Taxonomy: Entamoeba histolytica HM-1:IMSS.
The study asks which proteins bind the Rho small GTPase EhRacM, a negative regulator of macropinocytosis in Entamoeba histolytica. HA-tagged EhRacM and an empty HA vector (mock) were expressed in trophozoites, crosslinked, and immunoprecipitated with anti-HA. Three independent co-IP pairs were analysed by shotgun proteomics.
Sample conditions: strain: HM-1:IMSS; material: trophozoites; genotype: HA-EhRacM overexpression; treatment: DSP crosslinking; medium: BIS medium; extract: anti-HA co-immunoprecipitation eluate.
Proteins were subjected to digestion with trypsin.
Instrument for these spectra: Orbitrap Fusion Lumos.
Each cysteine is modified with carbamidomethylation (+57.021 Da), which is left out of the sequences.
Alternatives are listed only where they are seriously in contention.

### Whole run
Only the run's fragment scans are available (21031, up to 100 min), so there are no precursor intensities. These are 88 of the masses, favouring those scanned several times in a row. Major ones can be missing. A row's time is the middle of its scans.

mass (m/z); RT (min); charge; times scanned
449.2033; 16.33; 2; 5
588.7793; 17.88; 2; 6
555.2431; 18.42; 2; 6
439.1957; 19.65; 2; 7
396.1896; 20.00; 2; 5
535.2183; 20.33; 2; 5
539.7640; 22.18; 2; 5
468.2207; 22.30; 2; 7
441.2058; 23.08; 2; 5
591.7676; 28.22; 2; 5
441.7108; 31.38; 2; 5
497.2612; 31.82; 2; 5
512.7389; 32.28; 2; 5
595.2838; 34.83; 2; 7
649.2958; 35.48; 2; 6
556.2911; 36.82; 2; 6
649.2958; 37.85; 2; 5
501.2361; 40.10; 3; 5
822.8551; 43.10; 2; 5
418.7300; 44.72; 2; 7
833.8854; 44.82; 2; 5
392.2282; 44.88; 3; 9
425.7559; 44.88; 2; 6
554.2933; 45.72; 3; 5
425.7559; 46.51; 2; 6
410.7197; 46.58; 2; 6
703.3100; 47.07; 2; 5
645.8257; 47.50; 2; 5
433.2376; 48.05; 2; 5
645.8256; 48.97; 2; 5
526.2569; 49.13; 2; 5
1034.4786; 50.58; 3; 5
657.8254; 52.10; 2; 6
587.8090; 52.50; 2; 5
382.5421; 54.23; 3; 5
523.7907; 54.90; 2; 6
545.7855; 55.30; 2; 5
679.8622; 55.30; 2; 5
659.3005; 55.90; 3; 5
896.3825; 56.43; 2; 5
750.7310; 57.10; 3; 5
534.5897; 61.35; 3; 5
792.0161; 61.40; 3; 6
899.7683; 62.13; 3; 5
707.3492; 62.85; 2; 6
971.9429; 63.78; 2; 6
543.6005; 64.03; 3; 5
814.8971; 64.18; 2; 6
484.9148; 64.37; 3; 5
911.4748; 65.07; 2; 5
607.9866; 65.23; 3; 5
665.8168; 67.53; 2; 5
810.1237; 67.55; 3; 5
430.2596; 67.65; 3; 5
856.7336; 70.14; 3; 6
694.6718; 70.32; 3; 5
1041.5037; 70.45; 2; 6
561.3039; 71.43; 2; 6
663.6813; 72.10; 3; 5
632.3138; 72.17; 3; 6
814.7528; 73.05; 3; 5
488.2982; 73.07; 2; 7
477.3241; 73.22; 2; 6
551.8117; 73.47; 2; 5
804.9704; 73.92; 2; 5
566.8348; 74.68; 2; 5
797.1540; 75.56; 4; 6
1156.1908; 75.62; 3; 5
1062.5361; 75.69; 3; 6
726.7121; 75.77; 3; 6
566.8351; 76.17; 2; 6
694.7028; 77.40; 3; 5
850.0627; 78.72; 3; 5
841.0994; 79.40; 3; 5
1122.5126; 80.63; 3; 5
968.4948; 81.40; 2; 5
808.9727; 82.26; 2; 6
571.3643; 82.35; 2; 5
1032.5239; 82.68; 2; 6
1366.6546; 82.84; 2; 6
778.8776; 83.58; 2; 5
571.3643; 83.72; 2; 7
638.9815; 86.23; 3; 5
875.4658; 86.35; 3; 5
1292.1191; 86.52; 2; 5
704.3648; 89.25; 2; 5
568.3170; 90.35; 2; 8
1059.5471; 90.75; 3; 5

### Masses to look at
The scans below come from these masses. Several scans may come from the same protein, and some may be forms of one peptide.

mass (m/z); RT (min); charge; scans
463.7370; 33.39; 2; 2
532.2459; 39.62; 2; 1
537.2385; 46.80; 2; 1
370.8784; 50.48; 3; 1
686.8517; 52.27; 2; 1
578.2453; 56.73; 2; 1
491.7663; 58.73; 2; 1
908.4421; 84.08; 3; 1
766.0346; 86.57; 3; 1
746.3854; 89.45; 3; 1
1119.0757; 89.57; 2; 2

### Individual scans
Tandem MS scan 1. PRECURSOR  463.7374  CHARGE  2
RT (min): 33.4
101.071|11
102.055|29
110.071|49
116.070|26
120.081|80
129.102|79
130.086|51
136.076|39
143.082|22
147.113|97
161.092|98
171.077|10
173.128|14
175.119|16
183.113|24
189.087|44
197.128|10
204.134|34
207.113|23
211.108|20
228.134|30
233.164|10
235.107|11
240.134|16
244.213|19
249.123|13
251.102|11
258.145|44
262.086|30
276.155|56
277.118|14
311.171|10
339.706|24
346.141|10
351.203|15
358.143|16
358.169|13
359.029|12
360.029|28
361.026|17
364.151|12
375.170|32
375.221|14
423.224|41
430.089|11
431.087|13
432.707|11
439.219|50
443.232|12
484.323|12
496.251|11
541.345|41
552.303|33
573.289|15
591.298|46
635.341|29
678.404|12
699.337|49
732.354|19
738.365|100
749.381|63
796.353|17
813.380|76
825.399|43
ID: LNM[+15.9949]LYEK (prob. 99%)
Protein: Phosphoglucomutase/phosphomannomutase family protein (EHI_185280, C4M3Z6)
Peak labels:
101.071|11 (?)
102.055|29 (imm(E))
110.071|49 (?)
116.070|26 (?)
120.081|80 (?)
129.102|79 (y1-H2O)
130.086|51 (y1-NH3)
136.076|39 (imm(Y))
143.082|22 (?)
147.113|97 (y1)
161.092|98 (?)
171.077|10 (?)
173.128|14 (?)
175.119|16 (?)
183.113|24 (?)
189.087|44 (?)
197.128|10 (?)
204.134|34 (?)
207.113|23 (?)
211.108|20 (b2-NH3)
228.134|30 (b2)
233.164|10 (?)
235.107|11 (?)
240.134|16 (?)
244.213|19 (?)
249.123|13 (?)
251.102|11 (?)
258.145|44 (y2-H2O)
262.086|30 (?)
276.155|56 (y2)
277.118|14 (?)
311.171|10 (b3-CH4SO)
339.706|24 (?)
346.141|10 (?)
351.203|15 (?)
358.143|16 (b3-NH3)
358.169|13 (?)
359.029|12 (?)
360.029|28 (?)
361.026|17 (?)
364.151|12 (?)
375.170|32 (b3)
375.221|14 (?)
423.224|41 (?)
430.089|11 (?)
431.087|13 (?)
432.707|11 (?)
439.219|50 (y3)
443.232|12 (?)
484.323|12 (?)
496.251|11 (?)
541.345|41 (?)
552.303|33 (y4)
573.289|15 (?)
591.298|46 (?)
635.341|29 (y5-CH4SO)
678.404|12 (?)
699.337|49 (y5)
732.354|19 (?)
738.365|100 (?)
749.381|63 (y6-CH4SO)
796.353|17 (y6-NH3)
813.380|76 (y6)
825.399|43 (?)

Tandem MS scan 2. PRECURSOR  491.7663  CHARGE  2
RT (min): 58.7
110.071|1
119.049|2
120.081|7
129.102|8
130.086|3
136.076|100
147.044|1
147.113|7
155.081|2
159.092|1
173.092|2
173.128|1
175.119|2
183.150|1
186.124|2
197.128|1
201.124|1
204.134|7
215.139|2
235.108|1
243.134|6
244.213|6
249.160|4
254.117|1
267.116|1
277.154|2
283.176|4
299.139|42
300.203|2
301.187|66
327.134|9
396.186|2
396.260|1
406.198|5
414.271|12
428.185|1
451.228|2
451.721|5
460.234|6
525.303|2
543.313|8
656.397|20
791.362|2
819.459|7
ID: YYIELPGK (prob. 99%)
Protein: Phosphoglucomutase/phosphomannomutase family protein (EHI_185280, C4M3Z6)
Peak labels:
110.071|1 (?)
119.049|2 (?)
120.081|7 (?)
129.102|8 (y1-H2O)
130.086|3 (y1-NH3)
136.076|100 (imm(Y))
147.044|1 (?)
147.113|7 (y1)
155.081|2 (PG internal)
159.092|1 (?)
173.092|2 (?)
173.128|1 (?)
175.119|2 (?)
183.150|1 (?)
186.124|2 (y2-H2O)
197.128|1 (?)
201.124|1 (?)
204.134|7 (y2)
215.139|2 (IE-CO internal)
235.108|1 (?)
243.134|6 (IE internal)
244.213|6 (?)
249.160|4 (YI-CO internal)
254.117|1 (?)
267.116|1 (?)
277.154|2 (YI internal)
283.176|4 (y3-H2O)
299.139|42 (a2)
300.203|2 (?)
301.187|66 (y3)
327.134|9 (b2)
396.186|2 (?)
396.260|1 (y4-H2O)
406.198|5 (YIE internal)
414.271|12 (y4)
428.185|1 (?)
451.228|2 (?)
451.721|5 (?)
460.234|6 (?)
525.303|2 (y5-H2O)
543.313|8 (y5)
656.397|20 (y6)
791.362|2 (?)
819.459|7 (y7)

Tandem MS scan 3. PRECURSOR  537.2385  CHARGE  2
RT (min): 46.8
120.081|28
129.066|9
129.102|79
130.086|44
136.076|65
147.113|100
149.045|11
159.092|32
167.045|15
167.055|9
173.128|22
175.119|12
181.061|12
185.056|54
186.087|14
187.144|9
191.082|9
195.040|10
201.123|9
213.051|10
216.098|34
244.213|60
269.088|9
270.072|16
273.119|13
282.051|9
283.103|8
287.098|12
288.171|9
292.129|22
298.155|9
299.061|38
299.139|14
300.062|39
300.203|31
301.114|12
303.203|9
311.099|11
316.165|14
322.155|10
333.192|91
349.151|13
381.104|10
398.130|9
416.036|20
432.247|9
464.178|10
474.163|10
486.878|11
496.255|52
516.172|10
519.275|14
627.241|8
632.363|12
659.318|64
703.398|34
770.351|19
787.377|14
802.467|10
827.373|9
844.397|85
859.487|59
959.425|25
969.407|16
ID: NN[+0.9840]GQYYWK (prob. 99%)
Protein: Phosphoglucomutase/phosphomannomutase family protein (EHI_185280, C4M3Z6)
Peak labels:
120.081|28 (?)
129.066|9 (?)
129.102|79 (y1-H2O)
130.086|44 (y1-NH3)
136.076|65 (imm(Y))
147.113|100 (y1)
149.045|11 (?)
159.092|32 (imm(W))
167.045|15 (?)
167.055|9 (?)
173.128|22 (?)
175.119|12 (?)
181.061|12 (?)
185.056|54 (?)
186.087|14 (GQ internal)
187.144|9 (?)
191.082|9 (?)
195.040|10 (?)
201.123|9 (?)
213.051|10 (b2-NH3)
216.098|34 (?)
244.213|60 (?)
269.088|9 (b3-H2O)
270.072|16 (b3-NH3)
273.119|13 (?)
282.051|9 (?)
283.103|8 (?)
287.098|12 (b3)
288.171|9 (?)
292.129|22 (QY internal)
298.155|9 (?)
299.061|38 (?)
299.139|14 (?)
300.062|39 (?)
300.203|31 (?)
301.114|12 (N[+0.9840]GQ internal)
303.203|9 (?)
311.099|11 (?)
316.165|14 (y2-NH3)
322.155|10 (?)
333.192|91 (y2)
349.151|13 (GQY internal)
381.104|10 (?)
398.130|9 (b4-NH3)
416.036|20 (?)
432.247|9 (?)
464.178|10 (N[+0.9840]GQY internal)
474.163|10 (?)
486.878|11 (?)
496.255|52 (y3)
516.172|10 (?)
519.275|14 (?)
627.241|8 (?)
632.363|12 (?)
659.318|64 (y4)
703.398|34 (?)
770.351|19 (y5-NH3)
787.377|14 (y5)
802.467|10 (?)
827.373|9 (y6-NH3)
844.397|85 (y6)
859.487|59 (?)
959.425|25 (y7)
969.407|16 (?)

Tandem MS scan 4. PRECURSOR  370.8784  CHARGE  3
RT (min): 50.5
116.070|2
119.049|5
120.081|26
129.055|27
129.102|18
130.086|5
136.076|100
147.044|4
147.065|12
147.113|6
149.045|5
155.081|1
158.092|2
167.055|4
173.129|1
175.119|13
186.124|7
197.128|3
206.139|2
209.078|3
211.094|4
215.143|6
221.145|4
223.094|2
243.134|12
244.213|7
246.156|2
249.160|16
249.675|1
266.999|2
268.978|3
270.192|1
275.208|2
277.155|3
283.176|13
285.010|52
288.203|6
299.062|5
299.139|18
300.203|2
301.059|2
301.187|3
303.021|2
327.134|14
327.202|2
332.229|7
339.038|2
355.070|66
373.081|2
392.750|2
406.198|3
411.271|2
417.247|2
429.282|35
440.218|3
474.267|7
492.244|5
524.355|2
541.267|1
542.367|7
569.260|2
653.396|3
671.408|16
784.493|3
Compared with scan 2, the neutral mass is about 128.10 Da heavier. The peaks in common include that scan's b2 and y1. Shifted by that mass: that scan's y2 to 332.229 (y3 here), y3 to 429.282 (y4 here), y4 to 542.367 (y5 here), y5 to 671.408 (y6 here), y6 to 784.493 (y7 here).
ID: YYIELPGKK (prob. 99%)
Protein: Phosphoglucomutase/phosphomannomutase family protein (EHI_185280, C4M3Z6)
Peak labels:
116.070|2 (?)
119.049|5 (?)
120.081|26 (?)
129.055|27 (?)
129.102|18 (y1-H2O)
130.086|5 (y1-NH3)
136.076|100 (imm(Y))
147.044|4 (?)
147.065|12 (?)
147.113|6 (y1)
149.045|5 (?)
155.081|1 (?)
158.092|2 (?)
167.055|4 (?)
173.129|1 (?)
175.119|13 (?)
186.124|7 (?)
197.128|3 (?)
206.139|2 (?)
209.078|3 (?)
211.094|4 (?)
215.143|6 (y4++)
221.145|4 (?)
223.094|2 (?)
243.134|12 (?)
244.213|7 (?)
246.156|2 (?)
249.160|16 (?)
249.675|1 (?)
266.999|2 (?)
268.978|3 (?)
270.192|1 (?)
275.208|2 (y2)
277.155|3 (?)
283.176|13 (PGK internal)
285.010|52 (?)
288.203|6 (?)
299.062|5 (?)
299.139|18 (a2)
300.203|2 (?)
301.059|2 (?)
301.187|3 (?)
303.021|2 (?)
327.134|14 (b2)
327.202|2 (y6-H2O++)
332.229|7 (y3)
339.038|2 (?)
355.070|66 (?)
373.081|2 (?)
392.750|2 (y7++)
406.198|3 (YIE internal)
411.271|2 (y4-H2O)
417.247|2 (?)
429.282|35 (y4)
440.218|3 (b3)
474.267|7 (?)
492.244|5 (?)
524.355|2 (?)
541.267|1 (a4)
542.367|7 (y5)
569.260|2 (b4)
653.396|3 (y6-H2O)
671.408|16 (y6)
784.493|3 (y7)

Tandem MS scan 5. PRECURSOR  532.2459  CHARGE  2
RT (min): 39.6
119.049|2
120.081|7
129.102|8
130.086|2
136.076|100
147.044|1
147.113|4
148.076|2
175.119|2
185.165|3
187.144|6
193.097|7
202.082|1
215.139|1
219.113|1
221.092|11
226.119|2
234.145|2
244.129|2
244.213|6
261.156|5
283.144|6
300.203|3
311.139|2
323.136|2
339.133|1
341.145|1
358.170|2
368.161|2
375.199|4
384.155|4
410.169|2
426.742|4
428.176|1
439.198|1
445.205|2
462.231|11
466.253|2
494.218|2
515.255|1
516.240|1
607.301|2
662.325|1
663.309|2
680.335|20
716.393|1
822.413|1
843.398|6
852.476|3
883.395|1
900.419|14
ID: YGYFASNNK (prob. 99%)
Protein: Phosphoglucomutase/phosphomannomutase family protein (EHI_185280, C4M3Z6)
Peak labels:
119.049|2 (?)
120.081|7 (imm(F))
129.102|8 (y1-H2O)
130.086|2 (y1-NH3)
136.076|100 (imm(Y))
147.044|1 (?)
147.113|4 (y1)
148.076|2 (?)
175.119|2 (?)
185.165|3 (?)
187.144|6 (?)
193.097|7 (a2)
202.082|1 (SN internal)
215.139|1 (?)
219.113|1 (FA internal)
221.092|11 (b2)
226.119|2 (?)
234.145|2 (?)
244.129|2 (y2-NH3)
244.213|6 (?)
261.156|5 (y2)
283.144|6 (YF-CO internal)
300.203|3 (?)
311.139|2 (YF internal)
323.136|2 (?)
339.133|1 (?)
341.145|1 (?)
358.170|2 (y3-NH3)
368.161|2 (GYF internal)
375.199|4 (y3)
384.155|4 (b3)
410.169|2 (?)
426.742|4 (?)
428.176|1 (?)
439.198|1 (GYFA internal)
445.205|2 (y4-NH3)
462.231|11 (y4)
466.253|2 (?)
494.218|2 (?)
515.255|1 (y5-H2O)
516.240|1 (y5-NH3)
607.301|2 (?)
662.325|1 (y6-H2O)
663.309|2 (y6-NH3)
680.335|20 (y6)
716.393|1 (?)
822.413|1 (?)
843.398|6 (y7)
852.476|3 (?)
883.395|1 (y8-NH3)
900.419|14 (y8)

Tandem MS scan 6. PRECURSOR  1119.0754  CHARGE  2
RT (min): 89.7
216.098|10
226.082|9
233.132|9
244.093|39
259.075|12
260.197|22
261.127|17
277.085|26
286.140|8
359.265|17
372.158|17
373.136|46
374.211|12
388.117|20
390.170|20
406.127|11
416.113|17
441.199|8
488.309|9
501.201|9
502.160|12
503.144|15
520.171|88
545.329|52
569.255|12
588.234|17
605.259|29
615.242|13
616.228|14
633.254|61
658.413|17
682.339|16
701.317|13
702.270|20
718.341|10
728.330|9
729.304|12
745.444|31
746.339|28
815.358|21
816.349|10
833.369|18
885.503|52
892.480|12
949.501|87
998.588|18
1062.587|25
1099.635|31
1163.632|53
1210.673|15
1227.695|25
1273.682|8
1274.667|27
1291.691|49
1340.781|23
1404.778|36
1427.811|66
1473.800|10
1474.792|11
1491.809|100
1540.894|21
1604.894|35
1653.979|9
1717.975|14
ID: NEEM[+15.9949]LLSLQTIGM[+15.9949]SIGEVLK (prob. 99%)
Protein: 26S protease regulatory subunit, putative (EHI_194570, C4LZW8)
Peak labels:
216.098|10 (a2)
226.082|9 (b2-H2O)
233.132|9 (M[+15.9949]L-CO internal)
244.093|39 (b2)
259.075|12 (EM[+15.9949]-H2O internal)
260.197|22 (y2)
261.127|17 (M[+15.9949]L internal)
277.085|26 (EM[+15.9949] internal)
286.140|8 (GEV internal)
359.265|17 (y3)
372.158|17 (EM[+15.9949]L-H2O internal)
373.136|46 (b3)
374.211|12 (M[+15.9949]LL internal)
388.117|20 (EEM[+15.9949]-H2O internal)
390.170|20 (EM[+15.9949]L internal)
406.127|11 (EEM[+15.9949] internal)
416.113|17 (?)
441.199|8 (?)
488.309|9 (y4)
501.201|9 (?)
502.160|12 (b4-H2O)
503.144|15 (b4-NH3)
520.171|88 (b4)
545.329|52 (y5)
569.255|12 (b5-CH4SO)
588.234|17 (?)
605.259|29 (a5)
615.242|13 (b5-H2O)
616.228|14 (b5-NH3)
633.254|61 (b5)
658.413|17 (y6)
682.339|16 (b6-CH4SO)
701.317|13 (?)
702.270|20 (?)
718.341|10 (a6)
728.330|9 (b6-H2O)
729.304|12 (?)
745.444|31 (y7)
746.339|28 (b6)
815.358|21 (b7-H2O)
816.349|10 (b7-NH3)
833.369|18 (b7)
885.503|52 (y9-CH4SO)
892.480|12 (y8)
949.501|87 (y9)
998.588|18 (y10-CH4SO)
1062.587|25 (y10)
1099.635|31 (y11-CH4SO)
1163.632|53 (y11)
1210.673|15 (?)
1227.695|25 (y12-CH4SO)
1273.682|8 (y12-H2O)
1274.667|27 (y12-NH3)
1291.691|49 (y12)
1340.781|23 (y13-CH4SO)
1404.778|36 (y13)
1427.811|66 (y14-CH4SO)
1473.800|10 (y14-H2O)
1474.792|11 (y14-NH3)
1491.809|100 (y14)
1540.894|21 (y15-CH4SO)
1604.894|35 (y15)
1653.979|9 (y16-CH4SO)
1717.975|14 (y16)

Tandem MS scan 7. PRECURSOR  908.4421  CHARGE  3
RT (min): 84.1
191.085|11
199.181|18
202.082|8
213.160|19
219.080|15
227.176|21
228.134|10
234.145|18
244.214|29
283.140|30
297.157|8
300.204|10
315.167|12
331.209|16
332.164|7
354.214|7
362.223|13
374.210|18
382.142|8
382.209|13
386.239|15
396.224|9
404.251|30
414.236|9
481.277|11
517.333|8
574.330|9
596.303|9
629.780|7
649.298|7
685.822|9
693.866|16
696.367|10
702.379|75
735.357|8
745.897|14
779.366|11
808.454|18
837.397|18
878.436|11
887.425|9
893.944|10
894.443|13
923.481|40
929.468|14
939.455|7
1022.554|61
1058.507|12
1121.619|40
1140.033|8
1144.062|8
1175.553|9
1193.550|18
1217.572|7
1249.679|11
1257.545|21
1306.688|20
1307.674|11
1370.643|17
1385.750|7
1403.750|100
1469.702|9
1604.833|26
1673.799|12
ID: LLM[+15.9949]AYEEAIGFVIGNM[+15.9949]SYDKDGVR (prob. 99%)
Protein: Phosphoglucomutase/phosphomannomutase family protein (EHI_185280, C4M3Z6)
Peak labels:
191.085|11 (?)
199.181|18 (a2)
202.082|8 (?)
213.160|19 (?)
219.080|15 (?)
227.176|21 (b2)
228.134|10 (?)
234.145|18 (?)
244.214|29 (?)
283.140|30 (?)
297.157|8 (?)
300.204|10 (?)
315.167|12 (?)
331.209|16 (y3)
332.164|7 (LM[+15.9949]A internal)
354.214|7 (?)
362.223|13 (?)
374.210|18 (b3)
382.142|8 (M[+15.9949]AY internal)
382.209|13 (?)
386.239|15 (?)
396.224|9 (?)
404.251|30 (?)
414.236|9 (?)
481.277|11 (?)
517.333|8 (?)
574.330|9 (y5)
596.303|9 (?)
629.780|7 (?)
649.298|7 (?)
685.822|9 (y12++)
693.866|16 (?)
696.367|10 (?)
702.379|75 (?)
735.357|8 (y13++)
745.897|14 (?)
779.366|11 (?)
808.454|18 (?)
837.397|18 (y15++)
878.436|11 (?)
887.425|9 (?)
893.944|10 (y16++)
894.443|13 (y16++ iso1)
923.481|40 (?)
929.468|14 (y17++)
939.455|7 (y8)
1022.554|61 (?)
1058.507|12 (y19++)
1121.619|40 (?)
1140.033|8 (y20++)
1144.062|8 (?)
1175.553|9 (y21++)
1193.550|18 (y11-CH4SO)
1217.572|7 (?)
1249.679|11 (?)
1257.545|21 (y11)
1306.688|20 (?)
1307.674|11 (?)
1370.643|17 (y12)
1385.750|7 (?)
1403.750|100 (?)
1469.702|9 (y13)
1604.833|26 (?)
1673.799|12 (y15)

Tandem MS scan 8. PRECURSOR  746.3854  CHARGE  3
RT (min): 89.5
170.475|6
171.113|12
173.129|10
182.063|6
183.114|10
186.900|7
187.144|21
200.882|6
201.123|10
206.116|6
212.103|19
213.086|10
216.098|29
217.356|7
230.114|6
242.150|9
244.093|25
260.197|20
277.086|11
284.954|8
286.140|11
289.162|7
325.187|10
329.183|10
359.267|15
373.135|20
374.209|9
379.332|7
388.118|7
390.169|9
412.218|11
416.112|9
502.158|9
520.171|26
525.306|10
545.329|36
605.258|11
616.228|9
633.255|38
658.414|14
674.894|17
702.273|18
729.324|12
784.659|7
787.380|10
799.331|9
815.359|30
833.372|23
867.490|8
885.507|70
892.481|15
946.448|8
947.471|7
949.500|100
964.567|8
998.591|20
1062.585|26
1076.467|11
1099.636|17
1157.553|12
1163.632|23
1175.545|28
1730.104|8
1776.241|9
Same neutral mass as scan 6, at another charge and at about the same time. The peaks in common include scan 6's y2, y3, y5, y6, y8, y9, y10 and y11.
ID: NEEM[+15.9949]LLSLQTIGM[+15.9949]SIGEVLK (prob. 99%)
Protein: 26S protease regulatory subunit, putative (EHI_194570, C4LZW8)
Peak labels:
170.475|6 (?)
171.113|12 (IG internal)
173.129|10 (LS-CO internal)
182.063|6 (?)
183.114|10 (LS-H2O internal)
186.900|7 (?)
187.144|21 (?)
200.882|6 (?)
201.123|10 (LS internal)
206.116|6 (?)
212.103|19 (QT-H2O internal)
213.086|10 (?)
216.098|29 (a2)
217.356|7 (?)
230.114|6 (QT internal)
242.150|9 (LQ internal)
244.093|25 (b2)
260.197|20 (y2)
277.086|11 (EM[+15.9949] internal)
284.954|8 (?)
286.140|11 (GEV internal)
289.162|7 (?)
325.187|10 (?)
329.183|10 (SLQ internal)
359.267|15 (y3)
373.135|20 (b3)
374.209|9 (M[+15.9949]LL internal)
379.332|7 (?)
388.118|7 (?)
390.169|9 (EM[+15.9949]L internal)
412.218|11 (?)
416.112|9 (?)
502.158|9 (b4-H2O)
520.171|26 (b4)
525.306|10 (?)
545.329|36 (y5)
605.258|11 (a5)
616.228|9 (b5-NH3)
633.255|38 (b5)
658.414|14 (y6)
674.894|17 (?)
702.273|18 (?)
729.324|12 (?)
784.659|7 (?)
787.380|10 (?)
799.331|9 (?)
815.359|30 (b7-H2O)
833.372|23 (b7)
867.490|8 (?)
885.507|70 (y9-CH4SO)
892.481|15 (y8)
946.448|8 (b8)
947.471|7 (?)
949.500|100 (y9)
964.567|8 (?)
998.591|20 (y10-CH4SO)
1062.585|26 (y10)
1076.467|11 (?)
1099.636|17 (y11-CH4SO)
1157.553|12 (b10-H2O)
1163.632|23 (y11)
1175.545|28 (?)
1730.104|8 (?)
1776.241|9 (?)

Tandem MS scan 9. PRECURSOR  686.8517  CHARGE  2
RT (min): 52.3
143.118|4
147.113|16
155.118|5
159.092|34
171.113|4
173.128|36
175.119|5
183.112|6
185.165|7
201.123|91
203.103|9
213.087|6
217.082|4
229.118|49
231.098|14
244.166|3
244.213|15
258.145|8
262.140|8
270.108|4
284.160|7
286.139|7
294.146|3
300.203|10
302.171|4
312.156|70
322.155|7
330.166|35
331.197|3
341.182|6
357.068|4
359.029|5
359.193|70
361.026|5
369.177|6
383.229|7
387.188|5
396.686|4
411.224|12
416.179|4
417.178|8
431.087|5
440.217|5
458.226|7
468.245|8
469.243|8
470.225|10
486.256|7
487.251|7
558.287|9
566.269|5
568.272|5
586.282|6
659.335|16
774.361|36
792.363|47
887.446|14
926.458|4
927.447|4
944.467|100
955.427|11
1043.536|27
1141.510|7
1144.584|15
ID: DLTVGIDTAQPDK (prob. 99%)
Protein: Phosphoglucomutase/phosphomannomutase family protein (EHI_185280, C4M3Z6)
Peak labels:
143.118|4 (GI-CO internal)
147.113|16 (y1)
155.118|5 (?)
159.092|34 (?)
171.113|4 (GI internal)
173.128|36 (?)
175.119|5 (?)
183.112|6 (?)
185.165|7 (?)
201.123|91 (a2)
203.103|9 (?)
213.087|6 (PD internal)
217.082|4 (DT internal)
229.118|49 (b2)
231.098|14 (?)
244.166|3 (?)
244.213|15 (?)
258.145|8 (TVG internal)
262.140|8 (y2)
270.108|4 (?)
284.160|7 (?)
286.139|7 (GID internal)
294.146|3 (?)
300.203|10 (?)
302.171|4 (a3)
312.156|70 (b3-H2O)
322.155|7 (?)
330.166|35 (b3)
331.197|3 (?)
341.182|6 (y3-H2O)
357.068|4 (?)
359.029|5 (?)
359.193|70 (y3)
361.026|5 (?)
369.177|6 (?)
383.229|7 (?)
387.188|5 (GIDT internal)
396.686|4 (?)
411.224|12 (b4-H2O)
416.179|4 (DTAQ internal)
417.178|8 (?)
431.087|5 (?)
440.217|5 (?)
458.226|7 (?)
468.245|8 (b5-H2O)
469.243|8 (y4-H2O)
470.225|10 (y4-NH3)
486.256|7 (b5)
487.251|7 (y4)
558.287|9 (y5)
566.269|5 (?)
568.272|5 (?)
586.282|6 (?)
659.335|16 (y6)
774.361|36 (y7)
792.363|47 (?)
887.446|14 (y8)
926.458|4 (y9-H2O)
927.447|4 (y9-NH3)
944.467|100 (y9)
955.427|11 (?)
1043.536|27 (y10)
1141.510|7 (?)
1144.584|15 (y11)
Further peaks fit a co-eluting peptide: TEWYPEYNNR/2 at m/z 686.30, with y1 175.119, b2 231.098, b3 417.178, y4 566.269, y6 792.363, y7 955.427, y8 1141.510

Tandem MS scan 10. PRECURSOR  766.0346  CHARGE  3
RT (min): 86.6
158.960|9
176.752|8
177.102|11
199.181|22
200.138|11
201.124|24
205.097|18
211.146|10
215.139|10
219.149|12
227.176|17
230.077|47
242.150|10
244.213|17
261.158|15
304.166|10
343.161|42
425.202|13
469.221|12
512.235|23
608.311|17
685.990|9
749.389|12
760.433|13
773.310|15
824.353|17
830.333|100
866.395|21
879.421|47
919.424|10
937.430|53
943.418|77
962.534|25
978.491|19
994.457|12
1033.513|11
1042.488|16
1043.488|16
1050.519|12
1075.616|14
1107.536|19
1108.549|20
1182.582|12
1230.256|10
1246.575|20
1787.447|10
Relative to scan 7, the neutral mass is about 427.22 Da lighter. The peaks in common include that scan's b2. Moved by the same mass: that scan's y8 to 512.235 (y4 here), y11 to 830.333 (y7 here), y12 to 943.418 (y8 here), y13 to 1042.488 (y9 here), y15 to 1246.575 (y11 here).
ID: LLM[+15.9949]AYEEAIGFVIGNM[+15.9949]SYDK (prob. 99%)
Protein: Phosphoglucomutase/phosphomannomutase family protein (EHI_185280, C4M3Z6)
Peak labels:
158.960|9 (?)
176.752|8 (?)
177.102|11 (GF-CO internal)
199.181|22 (a2)
200.138|11 (?)
201.124|24 (?)
205.097|18 (GF internal)
211.146|10 (?)
215.139|10 (?)
219.149|12 (?)
227.176|17 (b2)
230.077|47 (?)
242.150|10 (AIG internal)
244.213|17 (?)
261.158|15 (?)
304.166|10 (GFV internal)
343.161|42 (?)
425.202|13 (y3)
469.221|12 (?)
512.235|23 (y4)
608.311|17 (b5)
685.990|9 (?)
749.389|12 (?)
760.433|13 (?)
773.310|15 (y6)
824.353|17 (?)
830.333|100 (y7)
866.395|21 (b7)
879.421|47 (y8-CH4SO)
919.424|10 (b8-H2O)
937.430|53 (b8)
943.418|77 (y8)
962.534|25 (?)
978.491|19 (y9-CH4SO)
994.457|12 (?)
1033.513|11 (?)
1042.488|16 (y9)
1043.488|16 (y9 iso1)
1050.519|12 (b9)
1075.616|14 (?)
1107.536|19 (b10)
1108.549|20 (b10 iso1)
1182.582|12 (y11-CH4SO)
1230.256|10 (?)
1246.575|20 (y11)
1787.447|10 (?)

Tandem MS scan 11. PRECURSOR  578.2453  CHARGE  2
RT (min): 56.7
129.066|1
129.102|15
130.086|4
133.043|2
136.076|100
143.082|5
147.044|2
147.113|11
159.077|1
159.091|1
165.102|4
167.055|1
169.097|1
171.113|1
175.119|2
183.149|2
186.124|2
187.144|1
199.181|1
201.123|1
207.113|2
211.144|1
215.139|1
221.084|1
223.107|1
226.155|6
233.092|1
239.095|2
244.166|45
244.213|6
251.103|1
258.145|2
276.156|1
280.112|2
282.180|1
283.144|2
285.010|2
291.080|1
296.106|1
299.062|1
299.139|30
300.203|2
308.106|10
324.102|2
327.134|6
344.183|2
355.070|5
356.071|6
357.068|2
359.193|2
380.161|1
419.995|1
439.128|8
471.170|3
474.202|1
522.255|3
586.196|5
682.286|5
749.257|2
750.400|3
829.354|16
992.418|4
ID: YYFCYDPK (prob. 99%)
Protein: Phosphoglucomutase/phosphomannomutase family protein (EHI_185280, C4M3Z6)
Peak labels:
129.066|1 (?)
129.102|15 (y1-H2O)
130.086|4 (y1-NH3)
133.043|2 (imm(C(cam)))
136.076|100 (imm(Y))
143.082|5 (?)
147.044|2 (?)
147.113|11 (y1)
159.077|1 (?)
159.091|1 (?)
165.102|4 (?)
167.055|1 (?)
169.097|1 (?)
171.113|1 (?)
175.119|2 (?)
183.149|2 (?)
186.124|2 (?)
187.144|1 (?)
199.181|1 (?)
201.123|1 (?)
207.113|2 (?)
211.144|1 (?)
215.139|1 (?)
221.084|1 (?)
223.107|1 (?)
226.155|6 (y2-H2O)
233.092|1 (?)
239.095|2 (?)
244.166|45 (y2)
244.213|6 (?)
251.103|1 (?)
258.145|2 (?)
276.156|1 (?)
280.112|2 (FC-CO internal)
282.180|1 (?)
283.144|2 (?)
285.010|2 (?)
291.080|1 (?)
296.106|1 (CY-CO internal)
299.062|1 (?)
299.139|30 (a2)
300.203|2 (?)
308.106|10 (FC internal)
324.102|2 (CY internal)
327.134|6 (b2)
344.183|2 (?)
355.070|5 (?)
356.071|6 (?)
357.068|2 (?)
359.193|2 (y3)
380.161|1 (?)
419.995|1 (?)
439.128|8 (CYD internal)
471.170|3 (YFC internal)
474.202|1 (b3)
522.255|3 (y4)
586.196|5 (FCYD internal)
682.286|5 (y5)
749.257|2 (?)
750.400|3 (?)
829.354|16 (y6)
992.418|4 (y7)

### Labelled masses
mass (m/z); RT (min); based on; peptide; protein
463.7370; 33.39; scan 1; LNM[+15.9949]LYEK; Phosphoglucomutase/phosphomannomutase family protein (C4M3Z6)
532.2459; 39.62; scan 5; YGYFASNNK; Phosphoglucomutase/phosphomannomutase family protein (C4M3Z6)
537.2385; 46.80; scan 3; NN[+0.9840]GQYYWK; Phosphoglucomutase/phosphomannomutase family protein (C4M3Z6)
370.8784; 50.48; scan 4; YYIELPGKK; Phosphoglucomutase/phosphomannomutase family protein (C4M3Z6)
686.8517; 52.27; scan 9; DLTVGIDTAQPDK; Phosphoglucomutase/phosphomannomutase family protein (C4M3Z6)
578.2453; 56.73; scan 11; YYFCYDPK; Phosphoglucomutase/phosphomannomutase family protein (C4M3Z6)
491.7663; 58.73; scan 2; YYIELPGK; Phosphoglucomutase/phosphomannomutase family protein (C4M3Z6)
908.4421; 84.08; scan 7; LLM[+15.9949]AYEEAIGFVIGNM[+15.9949]SYDKDGVR; Phosphoglucomutase/phosphomannomutase family protein (C4M3Z6)
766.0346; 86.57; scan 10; LLM[+15.9949]AYEEAIGFVIGNM[+15.9949]SYDK; Phosphoglucomutase/phosphomannomutase family protein (C4M3Z6)
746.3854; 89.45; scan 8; NEEM[+15.9949]LLSLQTIGM[+15.9949]SIGEVLK; 26S protease regulatory subunit, putative (C4LZW8)
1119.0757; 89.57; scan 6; NEEM[+15.9949]LLSLQTIGM[+15.9949]SIGEVLK; 26S protease regulatory subunit, putative (C4LZW8)

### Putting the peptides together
- Scans 1, 2, 3, 4, 5, 7, 9, 10 and 11: 9 peptides of Phosphoglucomutase/phosphomannomutase family protein (EHI_185280, C4M3Z6). These scans cover residues 404-427, 450-473, 484-491, 502-514 and 550-558 of its 594 residues.